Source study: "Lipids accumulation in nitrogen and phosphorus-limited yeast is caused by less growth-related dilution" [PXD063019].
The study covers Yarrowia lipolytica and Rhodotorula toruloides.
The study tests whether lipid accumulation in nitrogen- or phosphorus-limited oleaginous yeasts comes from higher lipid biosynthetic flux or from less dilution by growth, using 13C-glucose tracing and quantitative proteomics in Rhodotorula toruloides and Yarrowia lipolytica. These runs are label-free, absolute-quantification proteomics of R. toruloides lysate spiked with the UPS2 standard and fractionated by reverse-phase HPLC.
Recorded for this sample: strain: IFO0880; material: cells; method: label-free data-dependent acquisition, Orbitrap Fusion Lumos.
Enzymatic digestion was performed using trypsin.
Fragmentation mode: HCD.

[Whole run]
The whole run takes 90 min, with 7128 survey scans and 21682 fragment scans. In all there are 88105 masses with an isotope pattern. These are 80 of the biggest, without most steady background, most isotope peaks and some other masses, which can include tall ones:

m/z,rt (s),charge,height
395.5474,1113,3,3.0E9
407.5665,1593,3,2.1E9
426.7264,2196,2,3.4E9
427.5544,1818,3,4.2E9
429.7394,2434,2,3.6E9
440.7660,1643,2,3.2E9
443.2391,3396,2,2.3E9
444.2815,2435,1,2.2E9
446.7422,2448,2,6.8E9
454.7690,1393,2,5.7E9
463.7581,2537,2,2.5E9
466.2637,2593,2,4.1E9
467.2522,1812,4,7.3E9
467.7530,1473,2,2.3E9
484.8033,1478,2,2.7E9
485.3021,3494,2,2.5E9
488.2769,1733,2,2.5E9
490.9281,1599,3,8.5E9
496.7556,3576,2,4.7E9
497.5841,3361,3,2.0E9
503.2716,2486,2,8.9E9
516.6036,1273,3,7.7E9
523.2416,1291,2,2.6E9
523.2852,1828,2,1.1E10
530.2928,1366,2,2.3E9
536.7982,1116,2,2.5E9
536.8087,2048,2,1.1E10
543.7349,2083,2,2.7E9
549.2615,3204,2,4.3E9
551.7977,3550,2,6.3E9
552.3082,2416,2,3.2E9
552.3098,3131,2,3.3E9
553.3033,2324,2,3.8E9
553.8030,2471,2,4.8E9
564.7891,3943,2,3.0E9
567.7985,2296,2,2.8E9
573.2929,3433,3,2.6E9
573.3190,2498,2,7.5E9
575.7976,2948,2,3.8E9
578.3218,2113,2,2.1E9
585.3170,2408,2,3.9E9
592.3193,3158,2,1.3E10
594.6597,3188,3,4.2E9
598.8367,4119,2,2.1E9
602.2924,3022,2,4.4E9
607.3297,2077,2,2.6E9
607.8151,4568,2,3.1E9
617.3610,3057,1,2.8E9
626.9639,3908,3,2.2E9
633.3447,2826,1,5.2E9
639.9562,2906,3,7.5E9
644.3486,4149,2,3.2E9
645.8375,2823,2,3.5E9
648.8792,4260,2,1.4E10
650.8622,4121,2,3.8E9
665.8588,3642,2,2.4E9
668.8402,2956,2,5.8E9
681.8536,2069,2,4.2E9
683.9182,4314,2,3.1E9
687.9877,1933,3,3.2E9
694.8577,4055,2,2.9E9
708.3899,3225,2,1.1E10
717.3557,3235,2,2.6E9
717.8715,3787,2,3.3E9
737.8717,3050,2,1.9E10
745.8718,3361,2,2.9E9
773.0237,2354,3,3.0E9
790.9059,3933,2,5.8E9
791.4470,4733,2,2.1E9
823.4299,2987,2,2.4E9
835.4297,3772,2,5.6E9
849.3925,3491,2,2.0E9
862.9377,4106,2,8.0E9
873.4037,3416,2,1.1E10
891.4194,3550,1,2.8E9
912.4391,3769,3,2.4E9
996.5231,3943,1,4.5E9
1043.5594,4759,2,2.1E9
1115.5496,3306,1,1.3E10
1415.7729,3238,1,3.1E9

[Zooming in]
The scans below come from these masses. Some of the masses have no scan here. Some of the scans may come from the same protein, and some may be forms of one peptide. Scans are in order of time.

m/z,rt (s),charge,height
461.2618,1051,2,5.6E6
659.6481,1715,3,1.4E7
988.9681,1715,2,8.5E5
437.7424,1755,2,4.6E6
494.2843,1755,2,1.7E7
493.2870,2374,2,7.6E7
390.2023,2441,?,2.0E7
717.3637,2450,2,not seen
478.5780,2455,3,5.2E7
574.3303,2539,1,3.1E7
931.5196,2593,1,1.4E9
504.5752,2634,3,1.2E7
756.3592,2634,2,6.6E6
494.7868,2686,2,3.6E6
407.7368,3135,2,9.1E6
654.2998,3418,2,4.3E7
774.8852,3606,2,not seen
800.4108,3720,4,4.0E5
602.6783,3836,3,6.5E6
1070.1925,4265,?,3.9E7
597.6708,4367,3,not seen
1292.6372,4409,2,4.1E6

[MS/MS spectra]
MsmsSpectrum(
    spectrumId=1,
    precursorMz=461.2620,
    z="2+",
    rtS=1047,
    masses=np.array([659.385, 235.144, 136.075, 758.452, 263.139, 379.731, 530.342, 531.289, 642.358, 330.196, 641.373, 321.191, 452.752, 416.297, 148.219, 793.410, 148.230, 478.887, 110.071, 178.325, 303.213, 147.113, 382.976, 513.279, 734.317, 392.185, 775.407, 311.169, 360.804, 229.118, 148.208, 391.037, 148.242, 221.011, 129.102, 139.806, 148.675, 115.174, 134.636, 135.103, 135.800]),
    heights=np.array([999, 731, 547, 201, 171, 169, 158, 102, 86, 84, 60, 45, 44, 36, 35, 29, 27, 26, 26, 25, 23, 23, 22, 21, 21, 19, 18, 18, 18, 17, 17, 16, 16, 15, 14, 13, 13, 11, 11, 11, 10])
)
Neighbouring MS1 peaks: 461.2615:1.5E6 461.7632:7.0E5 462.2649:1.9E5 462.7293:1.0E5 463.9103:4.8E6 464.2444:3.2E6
Peak annotations: 129.102 y_1-18 | 136.075 imm. Y | 147.113 y_1 | 229.118 internal VE | 235.144 a_2 | 263.139 b_2 | 303.213 y_2 | 321.191 y_5-18^2 | 330.196 y_5^2 | 379.731 y_6^2 | 392.185 b_3 | 416.297 y_3 | 452.752 p-17^2 | 513.279 internal ENLR | 530.342 y_4 | 641.373 y_5-18 | 642.358 y_5-17 | 659.385 y_5 | 758.452 y_6 | 775.407 b_6
Candidate peptides:
#1 YVENLRK | 0.95

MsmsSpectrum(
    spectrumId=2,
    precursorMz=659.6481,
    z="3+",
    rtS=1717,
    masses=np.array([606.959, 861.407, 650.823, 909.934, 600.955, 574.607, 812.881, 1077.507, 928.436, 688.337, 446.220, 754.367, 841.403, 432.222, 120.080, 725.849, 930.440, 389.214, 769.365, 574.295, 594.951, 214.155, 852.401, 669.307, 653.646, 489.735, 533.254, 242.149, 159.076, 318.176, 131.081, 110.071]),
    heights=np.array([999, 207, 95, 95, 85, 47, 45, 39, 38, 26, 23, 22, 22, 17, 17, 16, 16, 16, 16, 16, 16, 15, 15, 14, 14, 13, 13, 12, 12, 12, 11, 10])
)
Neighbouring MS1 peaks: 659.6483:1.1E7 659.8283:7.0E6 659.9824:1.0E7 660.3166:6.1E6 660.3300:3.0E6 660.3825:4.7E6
Peak annotations: 110.071 imm. H | 120.080 imm. F | 131.081 a_2 | 159.076 b_2 | 533.254 y_11^2 | 574.607 y_18^3 | 606.959 y_19^3 | 653.646 p-18^3 | 669.307 y_14^2 | 725.849 y_15^2 | 754.367 y_8 | 769.365 y_16^2 | 812.881 y_17^2 | 841.403 y_9 | 852.401 y_18-18^2 | 861.407 y_18^2 | 909.934 y_19^2 | 928.436 y_10
Candidate peptides:
#1 ASPPSSLGQSHSSTSSAGGFK | 0.99

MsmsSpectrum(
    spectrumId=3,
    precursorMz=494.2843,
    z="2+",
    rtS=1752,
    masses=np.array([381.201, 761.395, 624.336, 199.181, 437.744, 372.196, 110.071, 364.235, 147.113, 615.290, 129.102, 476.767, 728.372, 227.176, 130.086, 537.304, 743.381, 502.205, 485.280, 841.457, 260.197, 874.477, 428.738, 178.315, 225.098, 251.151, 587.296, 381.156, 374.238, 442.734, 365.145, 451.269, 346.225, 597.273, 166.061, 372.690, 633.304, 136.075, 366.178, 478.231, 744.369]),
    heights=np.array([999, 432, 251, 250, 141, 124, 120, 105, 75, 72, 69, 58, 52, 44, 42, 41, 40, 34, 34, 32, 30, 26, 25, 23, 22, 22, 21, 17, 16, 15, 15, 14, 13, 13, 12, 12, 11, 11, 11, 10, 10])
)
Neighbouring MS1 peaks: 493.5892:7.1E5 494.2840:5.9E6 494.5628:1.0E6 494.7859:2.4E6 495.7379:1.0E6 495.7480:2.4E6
Peak annotations: 110.071 imm. H | 129.102 y_1-18 | 130.086 y_1-17 | 136.075 imm. Y | 147.113 y_1 | 199.181 a_2 | 225.098 internal HS | 227.176 b_2 | 251.151 internal IH | 260.197 y_2 | 346.225 b_3-18 | 364.235 b_3 | 365.145 internal SYN | 372.196 y_6-18^2 | 372.690 y_6-17^2 | 374.238 y_3 | 381.201 y_6^2 | 428.738 y_7-18^2 | 437.744 y_7^2 | 451.269 b_4 | 478.231 internal SYNL | 485.280 p-18^2 | 502.205 internal HSYN | 537.304 y_4 | 624.336 y_5 | 728.372 b_6 | 743.381 y_6-18 | 744.369 y_6-17 | 761.395 y_6 | 841.457 b_7 | 874.477 y_7
Candidate peptides:
#1 LIHSYNLK | 0.99

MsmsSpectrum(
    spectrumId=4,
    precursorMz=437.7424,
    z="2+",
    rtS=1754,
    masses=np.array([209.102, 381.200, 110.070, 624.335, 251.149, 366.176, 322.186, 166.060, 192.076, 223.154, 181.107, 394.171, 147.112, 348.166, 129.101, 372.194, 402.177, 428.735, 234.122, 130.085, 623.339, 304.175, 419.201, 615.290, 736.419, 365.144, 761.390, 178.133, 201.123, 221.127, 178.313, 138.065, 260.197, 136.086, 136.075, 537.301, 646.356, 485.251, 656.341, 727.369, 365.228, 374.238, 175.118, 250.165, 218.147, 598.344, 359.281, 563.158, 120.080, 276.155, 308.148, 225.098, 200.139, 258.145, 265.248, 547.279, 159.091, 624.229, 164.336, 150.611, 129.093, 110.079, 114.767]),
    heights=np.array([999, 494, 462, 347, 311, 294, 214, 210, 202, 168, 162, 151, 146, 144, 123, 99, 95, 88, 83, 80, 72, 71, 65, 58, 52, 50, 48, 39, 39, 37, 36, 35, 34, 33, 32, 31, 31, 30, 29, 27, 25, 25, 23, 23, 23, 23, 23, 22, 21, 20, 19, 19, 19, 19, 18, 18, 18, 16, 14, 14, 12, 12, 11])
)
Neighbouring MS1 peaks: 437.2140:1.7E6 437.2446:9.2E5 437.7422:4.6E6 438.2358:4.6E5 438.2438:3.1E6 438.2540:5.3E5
Relative to scan 3, this peptide measures about 113.08 Da lighter. The two peak together, so the shorter may have broken off the longer in the ion source. The peaks in common include that scan's y_1, y_2, y_3, y_4, y_5, y_6 and y_6^2. Moved by the same mass: scan 3's b_3 to 251.149 (b_2 here), b_6 to 615.290 (b_5 here).
Peak annotations: 110.070 imm. H | 129.101 y_1-18 | 130.085 y_1-17 | 136.075 imm. Y | 147.112 y_1 | 223.154 a_2 | 251.149 b_2 | 260.197 y_2 | 308.148 b_5^2 | 365.144 internal SYN | 372.194 y_6-18^2 | 374.238 y_3 | 381.200 y_6^2 | 428.735 p-18^2 | 537.301 y_4 | 615.290 b_5 | 624.335 y_5 | 761.390 y_6
Candidate peptides:
#1 IHSYNLK | 0.99

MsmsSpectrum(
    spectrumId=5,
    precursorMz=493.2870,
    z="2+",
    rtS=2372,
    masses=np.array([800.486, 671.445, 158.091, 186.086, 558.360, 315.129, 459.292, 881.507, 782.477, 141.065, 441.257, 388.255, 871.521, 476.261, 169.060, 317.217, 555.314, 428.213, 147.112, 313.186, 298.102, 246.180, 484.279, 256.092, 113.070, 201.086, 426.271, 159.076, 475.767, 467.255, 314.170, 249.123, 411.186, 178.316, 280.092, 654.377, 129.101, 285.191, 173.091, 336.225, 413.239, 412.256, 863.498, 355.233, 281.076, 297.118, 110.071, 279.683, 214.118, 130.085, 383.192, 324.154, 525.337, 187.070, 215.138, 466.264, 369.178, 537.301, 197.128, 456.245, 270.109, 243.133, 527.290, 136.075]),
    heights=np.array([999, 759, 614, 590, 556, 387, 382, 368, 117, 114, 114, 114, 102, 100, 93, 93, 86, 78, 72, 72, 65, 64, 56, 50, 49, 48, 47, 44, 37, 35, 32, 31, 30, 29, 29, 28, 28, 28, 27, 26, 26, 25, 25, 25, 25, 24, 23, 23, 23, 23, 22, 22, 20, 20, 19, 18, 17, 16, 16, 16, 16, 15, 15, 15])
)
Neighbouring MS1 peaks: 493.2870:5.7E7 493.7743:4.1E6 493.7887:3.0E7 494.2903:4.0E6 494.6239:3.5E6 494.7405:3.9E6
Peak annotations: 129.101 y_1-18 | 130.085 y_1-17 | 147.112 y_1 | 158.091 a_2 | 169.060 b_2-17 | 173.091 internal AE-28 | 186.086 b_2 | 201.086 internal AE | 214.118 internal AAA | 215.138 internal EL-28 | 243.133 internal EL | 246.180 y_2 | 279.683 y_6^2 | 297.118 b_3-18 | 298.102 b_3-17 | 313.186 internal VAAA | 314.170 internal AEL | 315.129 b_3 | 317.217 y_3 | 336.225 y_7^2 | 355.233 internal LVAA | 388.255 y_4 | 411.186 b_4-17 | 413.239 internal AELV | 428.213 b_4 | 459.292 y_5 | 484.279 p-18^2 | 558.360 y_6 | 671.445 y_7 | 782.477 y_8-18 | 800.486 y_8 | 871.521 y_9
Candidate peptides:
#1 NAELVAAAVK | 0.99

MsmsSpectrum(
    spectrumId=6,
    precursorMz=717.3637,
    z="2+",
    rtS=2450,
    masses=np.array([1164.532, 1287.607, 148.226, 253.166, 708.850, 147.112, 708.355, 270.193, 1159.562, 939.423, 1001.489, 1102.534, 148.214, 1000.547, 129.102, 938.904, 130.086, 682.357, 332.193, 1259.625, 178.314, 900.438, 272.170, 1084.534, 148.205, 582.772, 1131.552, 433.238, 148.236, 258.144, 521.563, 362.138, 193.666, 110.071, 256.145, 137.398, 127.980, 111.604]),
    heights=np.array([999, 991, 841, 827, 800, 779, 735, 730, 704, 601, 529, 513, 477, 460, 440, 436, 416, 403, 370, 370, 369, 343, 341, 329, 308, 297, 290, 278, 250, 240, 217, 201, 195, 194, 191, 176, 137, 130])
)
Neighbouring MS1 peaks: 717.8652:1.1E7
Peak annotations: 129.102 y_1-18 | 130.086 y_1-17 | 147.112 y_1 | 253.166 b_2-17 | 258.144 y_2-17 | 270.193 b_2 | 332.193 y_3 | 433.238 y_4 | 582.772 y_10^2 | 682.357 b_5 | 708.355 p-18^2 | 708.850 p-17^2 | 900.438 b_7 | 1001.489 b_8 | 1084.534 b_9-18 | 1102.534 b_9 | 1131.552 a_10 | 1159.562 b_10 | 1164.532 y_10 | 1259.625 a_11 | 1287.607 b_11
Candidate peptides:
#1 LRPWESMTTGQK | 0.99

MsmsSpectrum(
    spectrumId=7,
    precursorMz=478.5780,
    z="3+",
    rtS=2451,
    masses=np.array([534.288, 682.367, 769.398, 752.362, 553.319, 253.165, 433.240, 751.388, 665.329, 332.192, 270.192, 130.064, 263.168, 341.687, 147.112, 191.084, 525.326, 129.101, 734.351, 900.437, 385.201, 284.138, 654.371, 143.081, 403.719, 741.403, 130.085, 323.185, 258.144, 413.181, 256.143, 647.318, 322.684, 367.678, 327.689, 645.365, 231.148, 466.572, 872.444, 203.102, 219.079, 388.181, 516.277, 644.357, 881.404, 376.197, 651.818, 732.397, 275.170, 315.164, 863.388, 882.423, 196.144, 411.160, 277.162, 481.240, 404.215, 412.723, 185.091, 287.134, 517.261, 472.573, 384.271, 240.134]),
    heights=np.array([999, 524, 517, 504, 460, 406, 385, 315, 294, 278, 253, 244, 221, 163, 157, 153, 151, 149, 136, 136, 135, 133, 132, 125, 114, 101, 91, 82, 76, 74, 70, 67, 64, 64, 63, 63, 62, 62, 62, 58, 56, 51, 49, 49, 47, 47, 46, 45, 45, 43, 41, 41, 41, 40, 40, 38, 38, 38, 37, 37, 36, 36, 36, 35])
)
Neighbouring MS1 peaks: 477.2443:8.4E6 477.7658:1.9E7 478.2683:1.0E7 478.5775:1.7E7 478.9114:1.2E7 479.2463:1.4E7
The same neutral mass as scan 6, at another charge and at about the same time. The peaks in common include scan 6's b_2, b_5, b_7, y_1, y_3 and y_4.
Peak annotations: 129.101 y_1-18 | 130.085 y_1-17 | 147.112 y_1 | 185.091 internal TT-18 | 191.084 internal SM-28 | 203.102 internal TT | 219.079 internal SM | 253.165 b_2-17 | 256.143 internal PW-28 | 258.144 y_2-17 | 270.192 b_2 | 275.170 y_2 | 277.162 b_4^2 | 284.138 internal PW | 287.134 internal TGQ | 315.164 y_3-17 | 332.192 y_3 | 341.687 b_5^2 | 367.678 y_7-18^2 | 376.197 b_6-18^2 | 385.201 b_6^2 | 388.181 internal TTGQ | 413.181 internal PWE | 433.240 y_4 | 472.573 p-18^3 | 516.277 y_5-18 | 517.261 y_5-17 | 525.326 a_4 | 534.288 y_5 | 553.319 b_4 | 647.318 y_6-18 | 651.818 y_11-18^2 | 654.371 a_5 | 665.329 y_6 | 682.367 b_5 | 734.351 y_7-18 | 741.403 a_6 | 751.388 b_6-18 | 752.362 y_7 | 769.398 b_6 | 863.388 y_8-18 | 872.444 a_7 | 881.404 y_8 | 882.423 b_7-18 | 900.437 b_7
Candidate peptides:
#1 LRPWESMTTGQK | 0.99

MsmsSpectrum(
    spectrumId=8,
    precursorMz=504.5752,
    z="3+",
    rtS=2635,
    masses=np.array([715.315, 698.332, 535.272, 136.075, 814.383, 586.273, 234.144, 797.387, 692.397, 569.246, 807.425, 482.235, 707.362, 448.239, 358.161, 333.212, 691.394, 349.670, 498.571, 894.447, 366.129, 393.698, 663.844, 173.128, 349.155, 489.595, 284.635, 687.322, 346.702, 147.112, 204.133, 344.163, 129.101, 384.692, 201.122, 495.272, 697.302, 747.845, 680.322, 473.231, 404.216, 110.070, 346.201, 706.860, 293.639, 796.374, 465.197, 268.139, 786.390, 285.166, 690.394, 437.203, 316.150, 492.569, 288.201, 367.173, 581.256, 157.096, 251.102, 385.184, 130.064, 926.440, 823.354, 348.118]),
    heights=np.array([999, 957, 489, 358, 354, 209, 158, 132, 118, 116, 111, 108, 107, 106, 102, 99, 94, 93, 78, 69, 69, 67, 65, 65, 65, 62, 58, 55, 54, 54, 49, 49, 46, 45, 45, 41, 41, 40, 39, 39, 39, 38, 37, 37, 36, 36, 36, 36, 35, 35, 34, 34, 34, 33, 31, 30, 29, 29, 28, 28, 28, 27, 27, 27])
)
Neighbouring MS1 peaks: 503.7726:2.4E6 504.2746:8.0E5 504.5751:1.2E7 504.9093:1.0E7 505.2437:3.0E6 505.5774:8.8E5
Peak annotations: 129.101 y_1-18 | 136.075 imm. Y | 147.112 y_1 | 234.144 y_2 | 251.102 internal YS | 268.139 y_5^2 | 284.635 b_4-18^2 | 285.166 b_2 | 293.639 b_4^2 | 333.212 y_3 | 348.118 internal YSD-18 | 349.155 b_5-18^2 | 349.670 y_6^2 | 358.161 b_5^2 | 366.129 internal YSD | 448.239 y_4 | 465.197 internal VYSD | 498.571 p-18^3 | 535.272 y_5 | 569.246 b_4-17 | 581.256 b_9-18^2 | 586.273 b_4 | 680.322 y_6-18 | 687.322 a_5 | 697.302 b_5-18 | 698.332 y_6 | 715.315 b_5 | 786.390 a_6 | 796.374 b_6-18 | 814.383 b_6 | 926.440 y_8
Candidate peptides:
#1 QRWDEVYSDVSK | 0.99

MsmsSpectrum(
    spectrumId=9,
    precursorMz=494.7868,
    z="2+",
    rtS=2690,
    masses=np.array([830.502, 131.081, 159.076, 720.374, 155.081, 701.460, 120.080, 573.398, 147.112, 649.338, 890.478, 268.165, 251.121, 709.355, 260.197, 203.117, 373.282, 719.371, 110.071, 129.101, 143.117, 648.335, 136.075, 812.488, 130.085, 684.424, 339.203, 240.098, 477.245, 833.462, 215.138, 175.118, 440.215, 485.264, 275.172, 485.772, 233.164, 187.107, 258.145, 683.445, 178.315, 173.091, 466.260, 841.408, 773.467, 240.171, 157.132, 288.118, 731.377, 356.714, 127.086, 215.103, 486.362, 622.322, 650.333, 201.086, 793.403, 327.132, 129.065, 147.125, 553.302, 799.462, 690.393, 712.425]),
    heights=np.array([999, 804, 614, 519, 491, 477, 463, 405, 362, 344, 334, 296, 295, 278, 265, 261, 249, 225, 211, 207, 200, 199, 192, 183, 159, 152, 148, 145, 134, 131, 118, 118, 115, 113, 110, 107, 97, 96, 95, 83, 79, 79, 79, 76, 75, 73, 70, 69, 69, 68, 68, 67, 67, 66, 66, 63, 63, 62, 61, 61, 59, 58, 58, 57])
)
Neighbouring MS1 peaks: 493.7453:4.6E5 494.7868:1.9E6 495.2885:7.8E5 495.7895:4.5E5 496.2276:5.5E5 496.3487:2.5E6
Peak annotations: 129.101 y_1-18 | 130.085 y_1-17 | 131.081 a_2 | 147.112 y_1 | 159.076 b_2 | 260.197 y_2 | 288.118 b_3 | 373.282 y_3 | 486.362 y_4 | 573.398 y_5 | 683.445 y_6-18 | 684.424 y_6-17 | 701.460 y_6 | 812.488 y_7-18 | 830.502 y_7
Candidate peptides:
#1 SAEQSLLLK | 0.99

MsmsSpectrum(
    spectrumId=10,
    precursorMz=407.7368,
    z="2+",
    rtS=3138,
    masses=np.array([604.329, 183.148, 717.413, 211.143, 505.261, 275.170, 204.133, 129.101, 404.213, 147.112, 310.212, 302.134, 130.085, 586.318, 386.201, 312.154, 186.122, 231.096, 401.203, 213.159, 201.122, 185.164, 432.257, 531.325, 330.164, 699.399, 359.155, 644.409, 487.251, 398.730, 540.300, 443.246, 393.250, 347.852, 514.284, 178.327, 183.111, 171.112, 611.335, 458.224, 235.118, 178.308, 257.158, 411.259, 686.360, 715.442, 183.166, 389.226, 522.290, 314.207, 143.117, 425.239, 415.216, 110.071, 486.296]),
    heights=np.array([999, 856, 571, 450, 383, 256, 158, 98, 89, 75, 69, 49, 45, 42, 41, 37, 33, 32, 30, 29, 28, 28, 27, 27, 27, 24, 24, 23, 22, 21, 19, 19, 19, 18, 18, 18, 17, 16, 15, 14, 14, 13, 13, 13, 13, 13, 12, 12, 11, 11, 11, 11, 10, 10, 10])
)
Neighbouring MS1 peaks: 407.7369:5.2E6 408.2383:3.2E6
Peak annotations: 129.101 y_1-18 | 130.085 y_1-17 | 147.112 y_1 | 183.111 internal VT-18 | 183.148 a_2 | 185.164 internal LV-28 | 186.122 y_2-18 | 201.122 internal VT | 204.133 y_2 | 211.143 b_2 | 213.159 internal LV | 231.096 internal TE | 257.158 y_3-18 | 275.170 y_3 | 302.134 internal TEA | 310.212 b_3 | 312.154 internal VTE-18 | 314.207 internal LVT | 330.164 internal VTE | 359.155 internal TEAG | 386.201 y_4-18 | 393.250 b_4-18 | 398.730 p-18^2 | 401.203 internal VTEA | 404.213 y_4 | 411.259 b_4 | 443.246 internal LVTE | 487.251 y_5-18 | 505.261 y_5 | 522.290 b_5-18 | 540.300 b_5 | 586.318 y_6-18 | 604.329 y_6 | 611.335 b_6 | 699.399 y_7-18 | 717.413 y_7
Candidate peptides:
#1 PLVTEAGK | 0.99

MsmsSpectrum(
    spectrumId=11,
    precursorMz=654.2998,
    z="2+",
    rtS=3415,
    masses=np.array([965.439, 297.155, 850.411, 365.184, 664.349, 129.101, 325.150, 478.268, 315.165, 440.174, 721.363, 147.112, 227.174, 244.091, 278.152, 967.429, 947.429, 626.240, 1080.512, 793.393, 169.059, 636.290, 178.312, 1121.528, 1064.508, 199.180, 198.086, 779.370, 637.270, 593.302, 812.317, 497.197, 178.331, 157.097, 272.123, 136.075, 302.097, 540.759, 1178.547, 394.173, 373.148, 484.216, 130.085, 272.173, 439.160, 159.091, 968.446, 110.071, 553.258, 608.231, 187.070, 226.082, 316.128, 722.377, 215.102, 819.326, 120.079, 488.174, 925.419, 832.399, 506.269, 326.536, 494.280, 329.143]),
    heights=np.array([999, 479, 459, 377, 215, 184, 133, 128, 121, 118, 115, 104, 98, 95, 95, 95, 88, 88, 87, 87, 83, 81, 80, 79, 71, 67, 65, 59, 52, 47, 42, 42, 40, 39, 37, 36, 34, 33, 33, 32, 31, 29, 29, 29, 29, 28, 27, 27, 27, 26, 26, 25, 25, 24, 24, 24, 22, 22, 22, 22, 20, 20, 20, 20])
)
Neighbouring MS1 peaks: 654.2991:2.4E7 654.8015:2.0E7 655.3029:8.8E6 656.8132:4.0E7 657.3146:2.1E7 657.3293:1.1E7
Peak annotations: 129.101 y_1-18 | 130.085 y_1-17 | 147.112 y_1 | 157.097 internal GV | 159.091 imm. W | 169.059 b_2-18 | 187.070 b_2 | 215.102 internal VD | 226.082 b_3-18 | 244.091 b_3 | 272.123 internal GVD | 278.152 y_2 | 302.097 internal DGE | 316.128 internal EW | 325.150 b_4-18 | 329.143 internal GGVD | 365.184 y_3 | 373.148 internal GEW | 440.174 b_5-18 | 478.268 y_4 | 488.174 internal DGEW | 497.197 b_6-18 | 626.240 b_7-18 | 664.349 y_5 | 793.393 y_6 | 812.317 b_8-18 | 832.399 y_7-18 | 850.411 y_7 | 947.429 y_8-18 | 965.439 y_8 | 1064.508 y_9 | 1121.528 y_10 | 1178.547 y_11
Candidate peptides:
#1 EGGVDGEWISMK | 0.99

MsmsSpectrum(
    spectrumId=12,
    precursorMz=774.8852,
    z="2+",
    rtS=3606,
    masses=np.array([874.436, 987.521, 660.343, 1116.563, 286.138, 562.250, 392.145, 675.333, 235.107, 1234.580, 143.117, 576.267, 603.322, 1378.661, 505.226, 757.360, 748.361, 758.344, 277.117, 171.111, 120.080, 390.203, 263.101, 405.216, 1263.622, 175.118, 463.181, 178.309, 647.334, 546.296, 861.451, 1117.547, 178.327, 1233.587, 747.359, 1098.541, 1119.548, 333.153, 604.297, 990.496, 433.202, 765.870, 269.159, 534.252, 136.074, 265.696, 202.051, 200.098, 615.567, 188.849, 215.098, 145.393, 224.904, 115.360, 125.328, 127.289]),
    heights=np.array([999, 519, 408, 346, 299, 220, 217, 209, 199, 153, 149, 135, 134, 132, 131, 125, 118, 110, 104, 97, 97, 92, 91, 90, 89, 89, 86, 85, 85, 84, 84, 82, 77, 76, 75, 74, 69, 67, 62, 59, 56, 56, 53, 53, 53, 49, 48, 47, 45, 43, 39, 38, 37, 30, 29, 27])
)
Peak annotations: 120.080 imm. F | 143.117 a_2 | 171.111 b_2 | 175.118 y_1 | 235.107 internal DF-28 | 263.101 internal DF | 277.117 internal FE | 286.138 b_3 | 390.203 internal FEL | 392.145 internal DFE | 405.216 a_4 | 433.202 b_4 | 505.226 internal DFEL | 534.252 a_5 | 546.296 y_5 | 562.250 b_5 | 603.322 y_6 | 647.334 a_6 | 660.343 y_7 | 675.333 b_6 | 757.360 y_8-18 | 758.344 y_8-17 | 765.870 p-18^2 | 874.436 y_9 | 987.521 y_10 | 1098.541 y_11-18 | 1116.563 y_11 | 1263.622 y_12 | 1378.661 y_13
Candidate peptides:
#1 AVDFELVDGGSQGVR | 0.99

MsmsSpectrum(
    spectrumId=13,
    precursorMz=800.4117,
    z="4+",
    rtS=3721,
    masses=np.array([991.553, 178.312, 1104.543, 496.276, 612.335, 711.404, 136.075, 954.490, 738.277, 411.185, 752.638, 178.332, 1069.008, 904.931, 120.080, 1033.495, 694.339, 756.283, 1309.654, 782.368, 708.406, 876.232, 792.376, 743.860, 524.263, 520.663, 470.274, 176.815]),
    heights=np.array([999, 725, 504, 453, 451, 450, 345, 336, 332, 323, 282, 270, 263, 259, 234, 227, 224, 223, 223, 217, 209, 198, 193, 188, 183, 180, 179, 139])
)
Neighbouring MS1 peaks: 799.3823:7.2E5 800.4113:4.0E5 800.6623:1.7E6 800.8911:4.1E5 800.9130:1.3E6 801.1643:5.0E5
Peak annotations: 136.075 imm. Y | 496.276 y_9^2 | 708.406 y_6 | 792.376 b_14^2 | 904.931 b_16^2 | 954.490 b_17^2 | 991.553 y_9 | 1033.495 b_19^2 | 1069.008 b_20^2 | 1104.543 b_21^2
Candidate peptides:
#1 RSNSETITQGMIHQPQVSAAAPVSSIAVYR | 0.60

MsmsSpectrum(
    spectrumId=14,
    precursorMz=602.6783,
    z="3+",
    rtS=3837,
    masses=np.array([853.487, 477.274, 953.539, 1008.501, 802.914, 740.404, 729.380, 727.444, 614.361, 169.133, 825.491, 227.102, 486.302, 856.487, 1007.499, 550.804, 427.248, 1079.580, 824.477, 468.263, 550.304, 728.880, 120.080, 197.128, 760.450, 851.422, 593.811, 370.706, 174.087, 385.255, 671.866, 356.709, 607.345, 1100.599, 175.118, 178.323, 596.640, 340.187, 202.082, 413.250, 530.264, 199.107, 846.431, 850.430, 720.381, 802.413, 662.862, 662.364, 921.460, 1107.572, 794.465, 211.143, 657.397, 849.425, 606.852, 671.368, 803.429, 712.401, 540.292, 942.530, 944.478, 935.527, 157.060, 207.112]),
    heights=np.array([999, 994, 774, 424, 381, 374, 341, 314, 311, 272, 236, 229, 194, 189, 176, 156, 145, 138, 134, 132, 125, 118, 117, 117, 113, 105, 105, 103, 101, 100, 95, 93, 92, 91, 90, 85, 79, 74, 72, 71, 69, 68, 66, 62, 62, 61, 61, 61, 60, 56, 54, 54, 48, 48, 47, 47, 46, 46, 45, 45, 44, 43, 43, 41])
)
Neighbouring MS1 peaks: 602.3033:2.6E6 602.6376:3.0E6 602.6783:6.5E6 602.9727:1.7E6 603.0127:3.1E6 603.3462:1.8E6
Peak annotations: 175.118 y_1 | 199.107 internal TP | 211.143 internal PL | 227.102 internal PE | 340.187 internal IPE | 370.706 b_7^2 | 385.255 y_3 | 427.248 b_8^2 | 468.263 y_8-18^2 | 477.274 y_8^2 | 486.302 y_4 | 530.264 b_5 | 540.292 b_10^2 | 614.361 y_5 | 727.444 y_6 | 740.404 b_7 | 760.450 y_13^2 | 824.477 y_14^2 | 825.491 a_8 | 853.487 b_8 | 856.487 y_7 | 935.527 y_8-18 | 953.539 y_8 | 1079.580 b_10
Candidate peptides:
#1 ASQSRPLIPELQTPLR | 0.99

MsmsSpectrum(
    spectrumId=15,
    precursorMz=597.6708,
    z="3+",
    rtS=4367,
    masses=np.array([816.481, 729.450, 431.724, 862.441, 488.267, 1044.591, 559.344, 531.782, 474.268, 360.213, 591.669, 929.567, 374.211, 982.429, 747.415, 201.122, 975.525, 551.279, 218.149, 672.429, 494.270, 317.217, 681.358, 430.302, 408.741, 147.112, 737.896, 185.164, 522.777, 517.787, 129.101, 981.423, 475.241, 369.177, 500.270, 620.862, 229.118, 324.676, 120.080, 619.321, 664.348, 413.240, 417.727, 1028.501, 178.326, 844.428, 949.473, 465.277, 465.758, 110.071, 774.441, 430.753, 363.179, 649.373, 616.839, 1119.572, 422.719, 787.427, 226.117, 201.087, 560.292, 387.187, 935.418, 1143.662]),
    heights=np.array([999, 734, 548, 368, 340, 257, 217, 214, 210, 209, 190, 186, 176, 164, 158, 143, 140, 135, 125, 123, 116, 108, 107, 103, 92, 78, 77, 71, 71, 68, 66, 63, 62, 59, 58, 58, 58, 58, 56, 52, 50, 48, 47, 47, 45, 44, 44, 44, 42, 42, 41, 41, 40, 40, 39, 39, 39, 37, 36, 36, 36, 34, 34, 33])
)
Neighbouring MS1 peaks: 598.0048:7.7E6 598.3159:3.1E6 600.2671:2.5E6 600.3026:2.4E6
Peak annotations: 110.071 imm. H | 129.101 y_1-18 | 147.112 y_1 | 201.122 y_2-17 | 218.149 y_2 | 226.117 b_2-18 | 229.118 internal DL | 317.217 y_3 | 324.676 b_6^2 | 363.179 b_3-18 | 369.177 internal GPVD | 374.211 b_7^2 | 387.187 internal SGLE | 408.741 y_8^2 | 413.240 internal GLEI | 422.719 b_8-18^2 | 430.302 y_4 | 431.724 b_8^2 | 488.267 b_9^2 | 494.270 b_4 | 522.777 b_10-18^2 | 531.782 b_10^2 | 559.344 y_5 | 560.292 b_11^2 | 591.669 p-18^3 | 616.839 b_12^2 | 620.862 y_12^2 | 649.373 y_13^2 | 672.429 y_6 | 681.358 b_13^2 | 729.450 y_7 | 737.896 b_14^2 | 747.415 b_7 | 774.441 y_15^2 | 787.427 b_15^2 | 816.481 y_8 | 844.428 b_8-18 | 862.441 b_8 | 929.567 y_9 | 975.525 b_9 | 1044.591 y_10 | 1119.572 b_11 | 1143.662 y_11
Candidate peptides:
#1 DKHLGPVDLSGLEIVAK | 0.99

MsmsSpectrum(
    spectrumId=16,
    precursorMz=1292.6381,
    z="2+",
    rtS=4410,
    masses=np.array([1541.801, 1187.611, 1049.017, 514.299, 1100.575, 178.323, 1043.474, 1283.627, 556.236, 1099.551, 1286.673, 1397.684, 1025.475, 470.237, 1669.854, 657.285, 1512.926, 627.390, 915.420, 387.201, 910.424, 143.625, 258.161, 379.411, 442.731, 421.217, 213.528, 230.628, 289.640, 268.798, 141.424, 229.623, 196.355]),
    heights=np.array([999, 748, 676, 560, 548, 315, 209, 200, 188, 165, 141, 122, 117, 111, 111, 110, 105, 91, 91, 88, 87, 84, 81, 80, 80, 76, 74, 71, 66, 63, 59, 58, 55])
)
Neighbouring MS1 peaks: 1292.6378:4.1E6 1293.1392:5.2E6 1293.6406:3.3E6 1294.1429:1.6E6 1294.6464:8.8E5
Peak annotations: 258.161 a_2 | 387.201 b_3 | 470.237 b_4-18 | 514.299 y_4 | 556.236 internal PSDQQ | 627.390 y_5 | 915.420 b_8 | 1025.475 b_9-18 | 1043.474 b_9 | 1049.017 y_20^2 | 1099.551 y_21^2 | 1100.575 y_10 | 1187.611 y_11 | 1283.627 p-18^2 | 1286.673 y_12 | 1397.684 b_13 | 1541.801 y_15 | 1669.854 y_16
Candidate peptides:
#1 WVTTPSDQQPSAVSPSGMTLPLER | 0.90

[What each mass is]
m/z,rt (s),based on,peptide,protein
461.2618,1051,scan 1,YVENLRK,Mitochondrial protein Pet127-domain containing protein (A0A0K3CIE5)
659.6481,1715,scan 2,ASPPSSLGQSHSSTSSAGGFK,BY PROTMAP: gi|472583313|gb|EMS20956.1| serine/threonine-protein kinase TTK/MPS1 [Rhodosporidium toruloides NP11] gi|647401718|emb|CDR48073.1| RHTO0S16e00672g1_1 [Rhodosporidium toruloides] (A0A0K3CJU9)
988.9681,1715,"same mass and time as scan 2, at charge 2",ASPPSSLGQSHSSTSSAGGFK,BY PROTMAP: gi|472583313|gb|EMS20956.1| serine/threonine-protein kinase TTK/MPS1 [Rhodosporidium toruloides NP11] gi|647401718|emb|CDR48073.1| RHTO0S16e00672g1_1 [Rhodosporidium toruloides] (A0A0K3CJU9)
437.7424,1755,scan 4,IHSYNLK,Peptide hydrolase (A0A0K3CM66)
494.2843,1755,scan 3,LIHSYNLK,Peptide hydrolase (A0A0K3CM66)
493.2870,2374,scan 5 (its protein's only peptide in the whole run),NAELVAAAVK,Signal recognition particle subunit SRP68 (A0A0K3CEU5) (rests on one peptide)
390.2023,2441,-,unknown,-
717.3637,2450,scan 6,LRPWESMTTGQK,Mitochondrial protein Pet127-domain containing protein (A0A0K3CIE5)
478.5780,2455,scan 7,LRPWESMTTGQK,Mitochondrial protein Pet127-domain containing protein (A0A0K3CIE5)
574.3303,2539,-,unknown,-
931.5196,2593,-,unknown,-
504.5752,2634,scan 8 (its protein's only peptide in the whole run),QRWDEVYSDVSK,Peptidase S54 rhomboid domain-containing protein (A0A0K3C998) (rests on one peptide)
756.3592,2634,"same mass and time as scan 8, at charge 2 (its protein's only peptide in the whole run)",QRWDEVYSDVSK,Peptidase S54 rhomboid domain-containing protein (A0A0K3C998) (rests on one peptide)
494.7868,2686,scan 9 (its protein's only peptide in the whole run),SAEQSLLLK,BY PROTMAP: gi|472583675|gb|EMS21299.1| oxoglutarate/iron-dependent oxygenase [Rhodosporidium toruloides NP11] gi|647403281|emb|CDR49423.1| RHTO0S26e01442g1_1 [Rhodosporidium toruloides] (A0A0K3C9W0) (rests on one peptide)
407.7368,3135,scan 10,PLVTEAGK,Ribosomal RNA-processing protein 42 (A0A0K3CLZ1)
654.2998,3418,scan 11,EGGVDGEWISMK,L-lactate dehydrogenase (cytochrome) (A0A511K7S7)
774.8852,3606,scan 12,AVDFELVDGGSQGVR,Ribosomal RNA-processing protein 42 (A0A0K3CLZ1)
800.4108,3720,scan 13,RSNSETITQGMIHQPQVSAAAPVSSIAVYR (uncertain),"BY PROTMAP: gi|472583313|gb|EMS20956.1| serine/threonine-protein kinase TTK/MPS1 [Rhodosporidium toruloides NP11] gi|647401718|emb|CDR48073.1| RHTO0S16e00672g1_1 [Rhodosporidium toruloides] (A0A0K3CJU9), if the peptide is right"
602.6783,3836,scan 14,ASQSRPLIPELQTPLR,Mitochondrial protein Pet127-domain containing protein (A0A0K3CIE5)
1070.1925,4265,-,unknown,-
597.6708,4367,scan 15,DKHLGPVDLSGLEIVAK,L-lactate dehydrogenase (cytochrome) (A0A511K7S7)
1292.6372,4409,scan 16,WVTTPSDQQPSAVSPSGMTLPLER,L-lactate dehydrogenase (cytochrome) (A0A511K7S7)

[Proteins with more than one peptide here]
- Scans 1, 6, 7 and 14: 3 peptides of Mitochondrial protein Pet127-domain containing protein (FGENESH: predicted gene_5.397, A0A0K3CIE5). These scans cover residues 44-59, 182-193 and 972-978 of its 1017 residues.
- Scans 3 and 4: 2 peptides of Peptide hydrolase (FGENESH: predicted gene_10.253, A0A0K3CM66). These scans cover residues 295-302 of its 456 residues.
- Scans 10 and 12: 2 peptides of Ribosomal RNA-processing protein 42 (FGENESH: predicted gene_10.158, A0A0K3CLZ1). These scans cover residues 230-244 and 308-315 of its 331 residues.
- Scans 11, 15 and 16: 3 peptides of L-lactate dehydrogenase (cytochrome) (Rt10032_c01g0407, A0A511K7S7). These scans cover residues 77-93, 653-664 and 1181-1204 of its 1498 residues.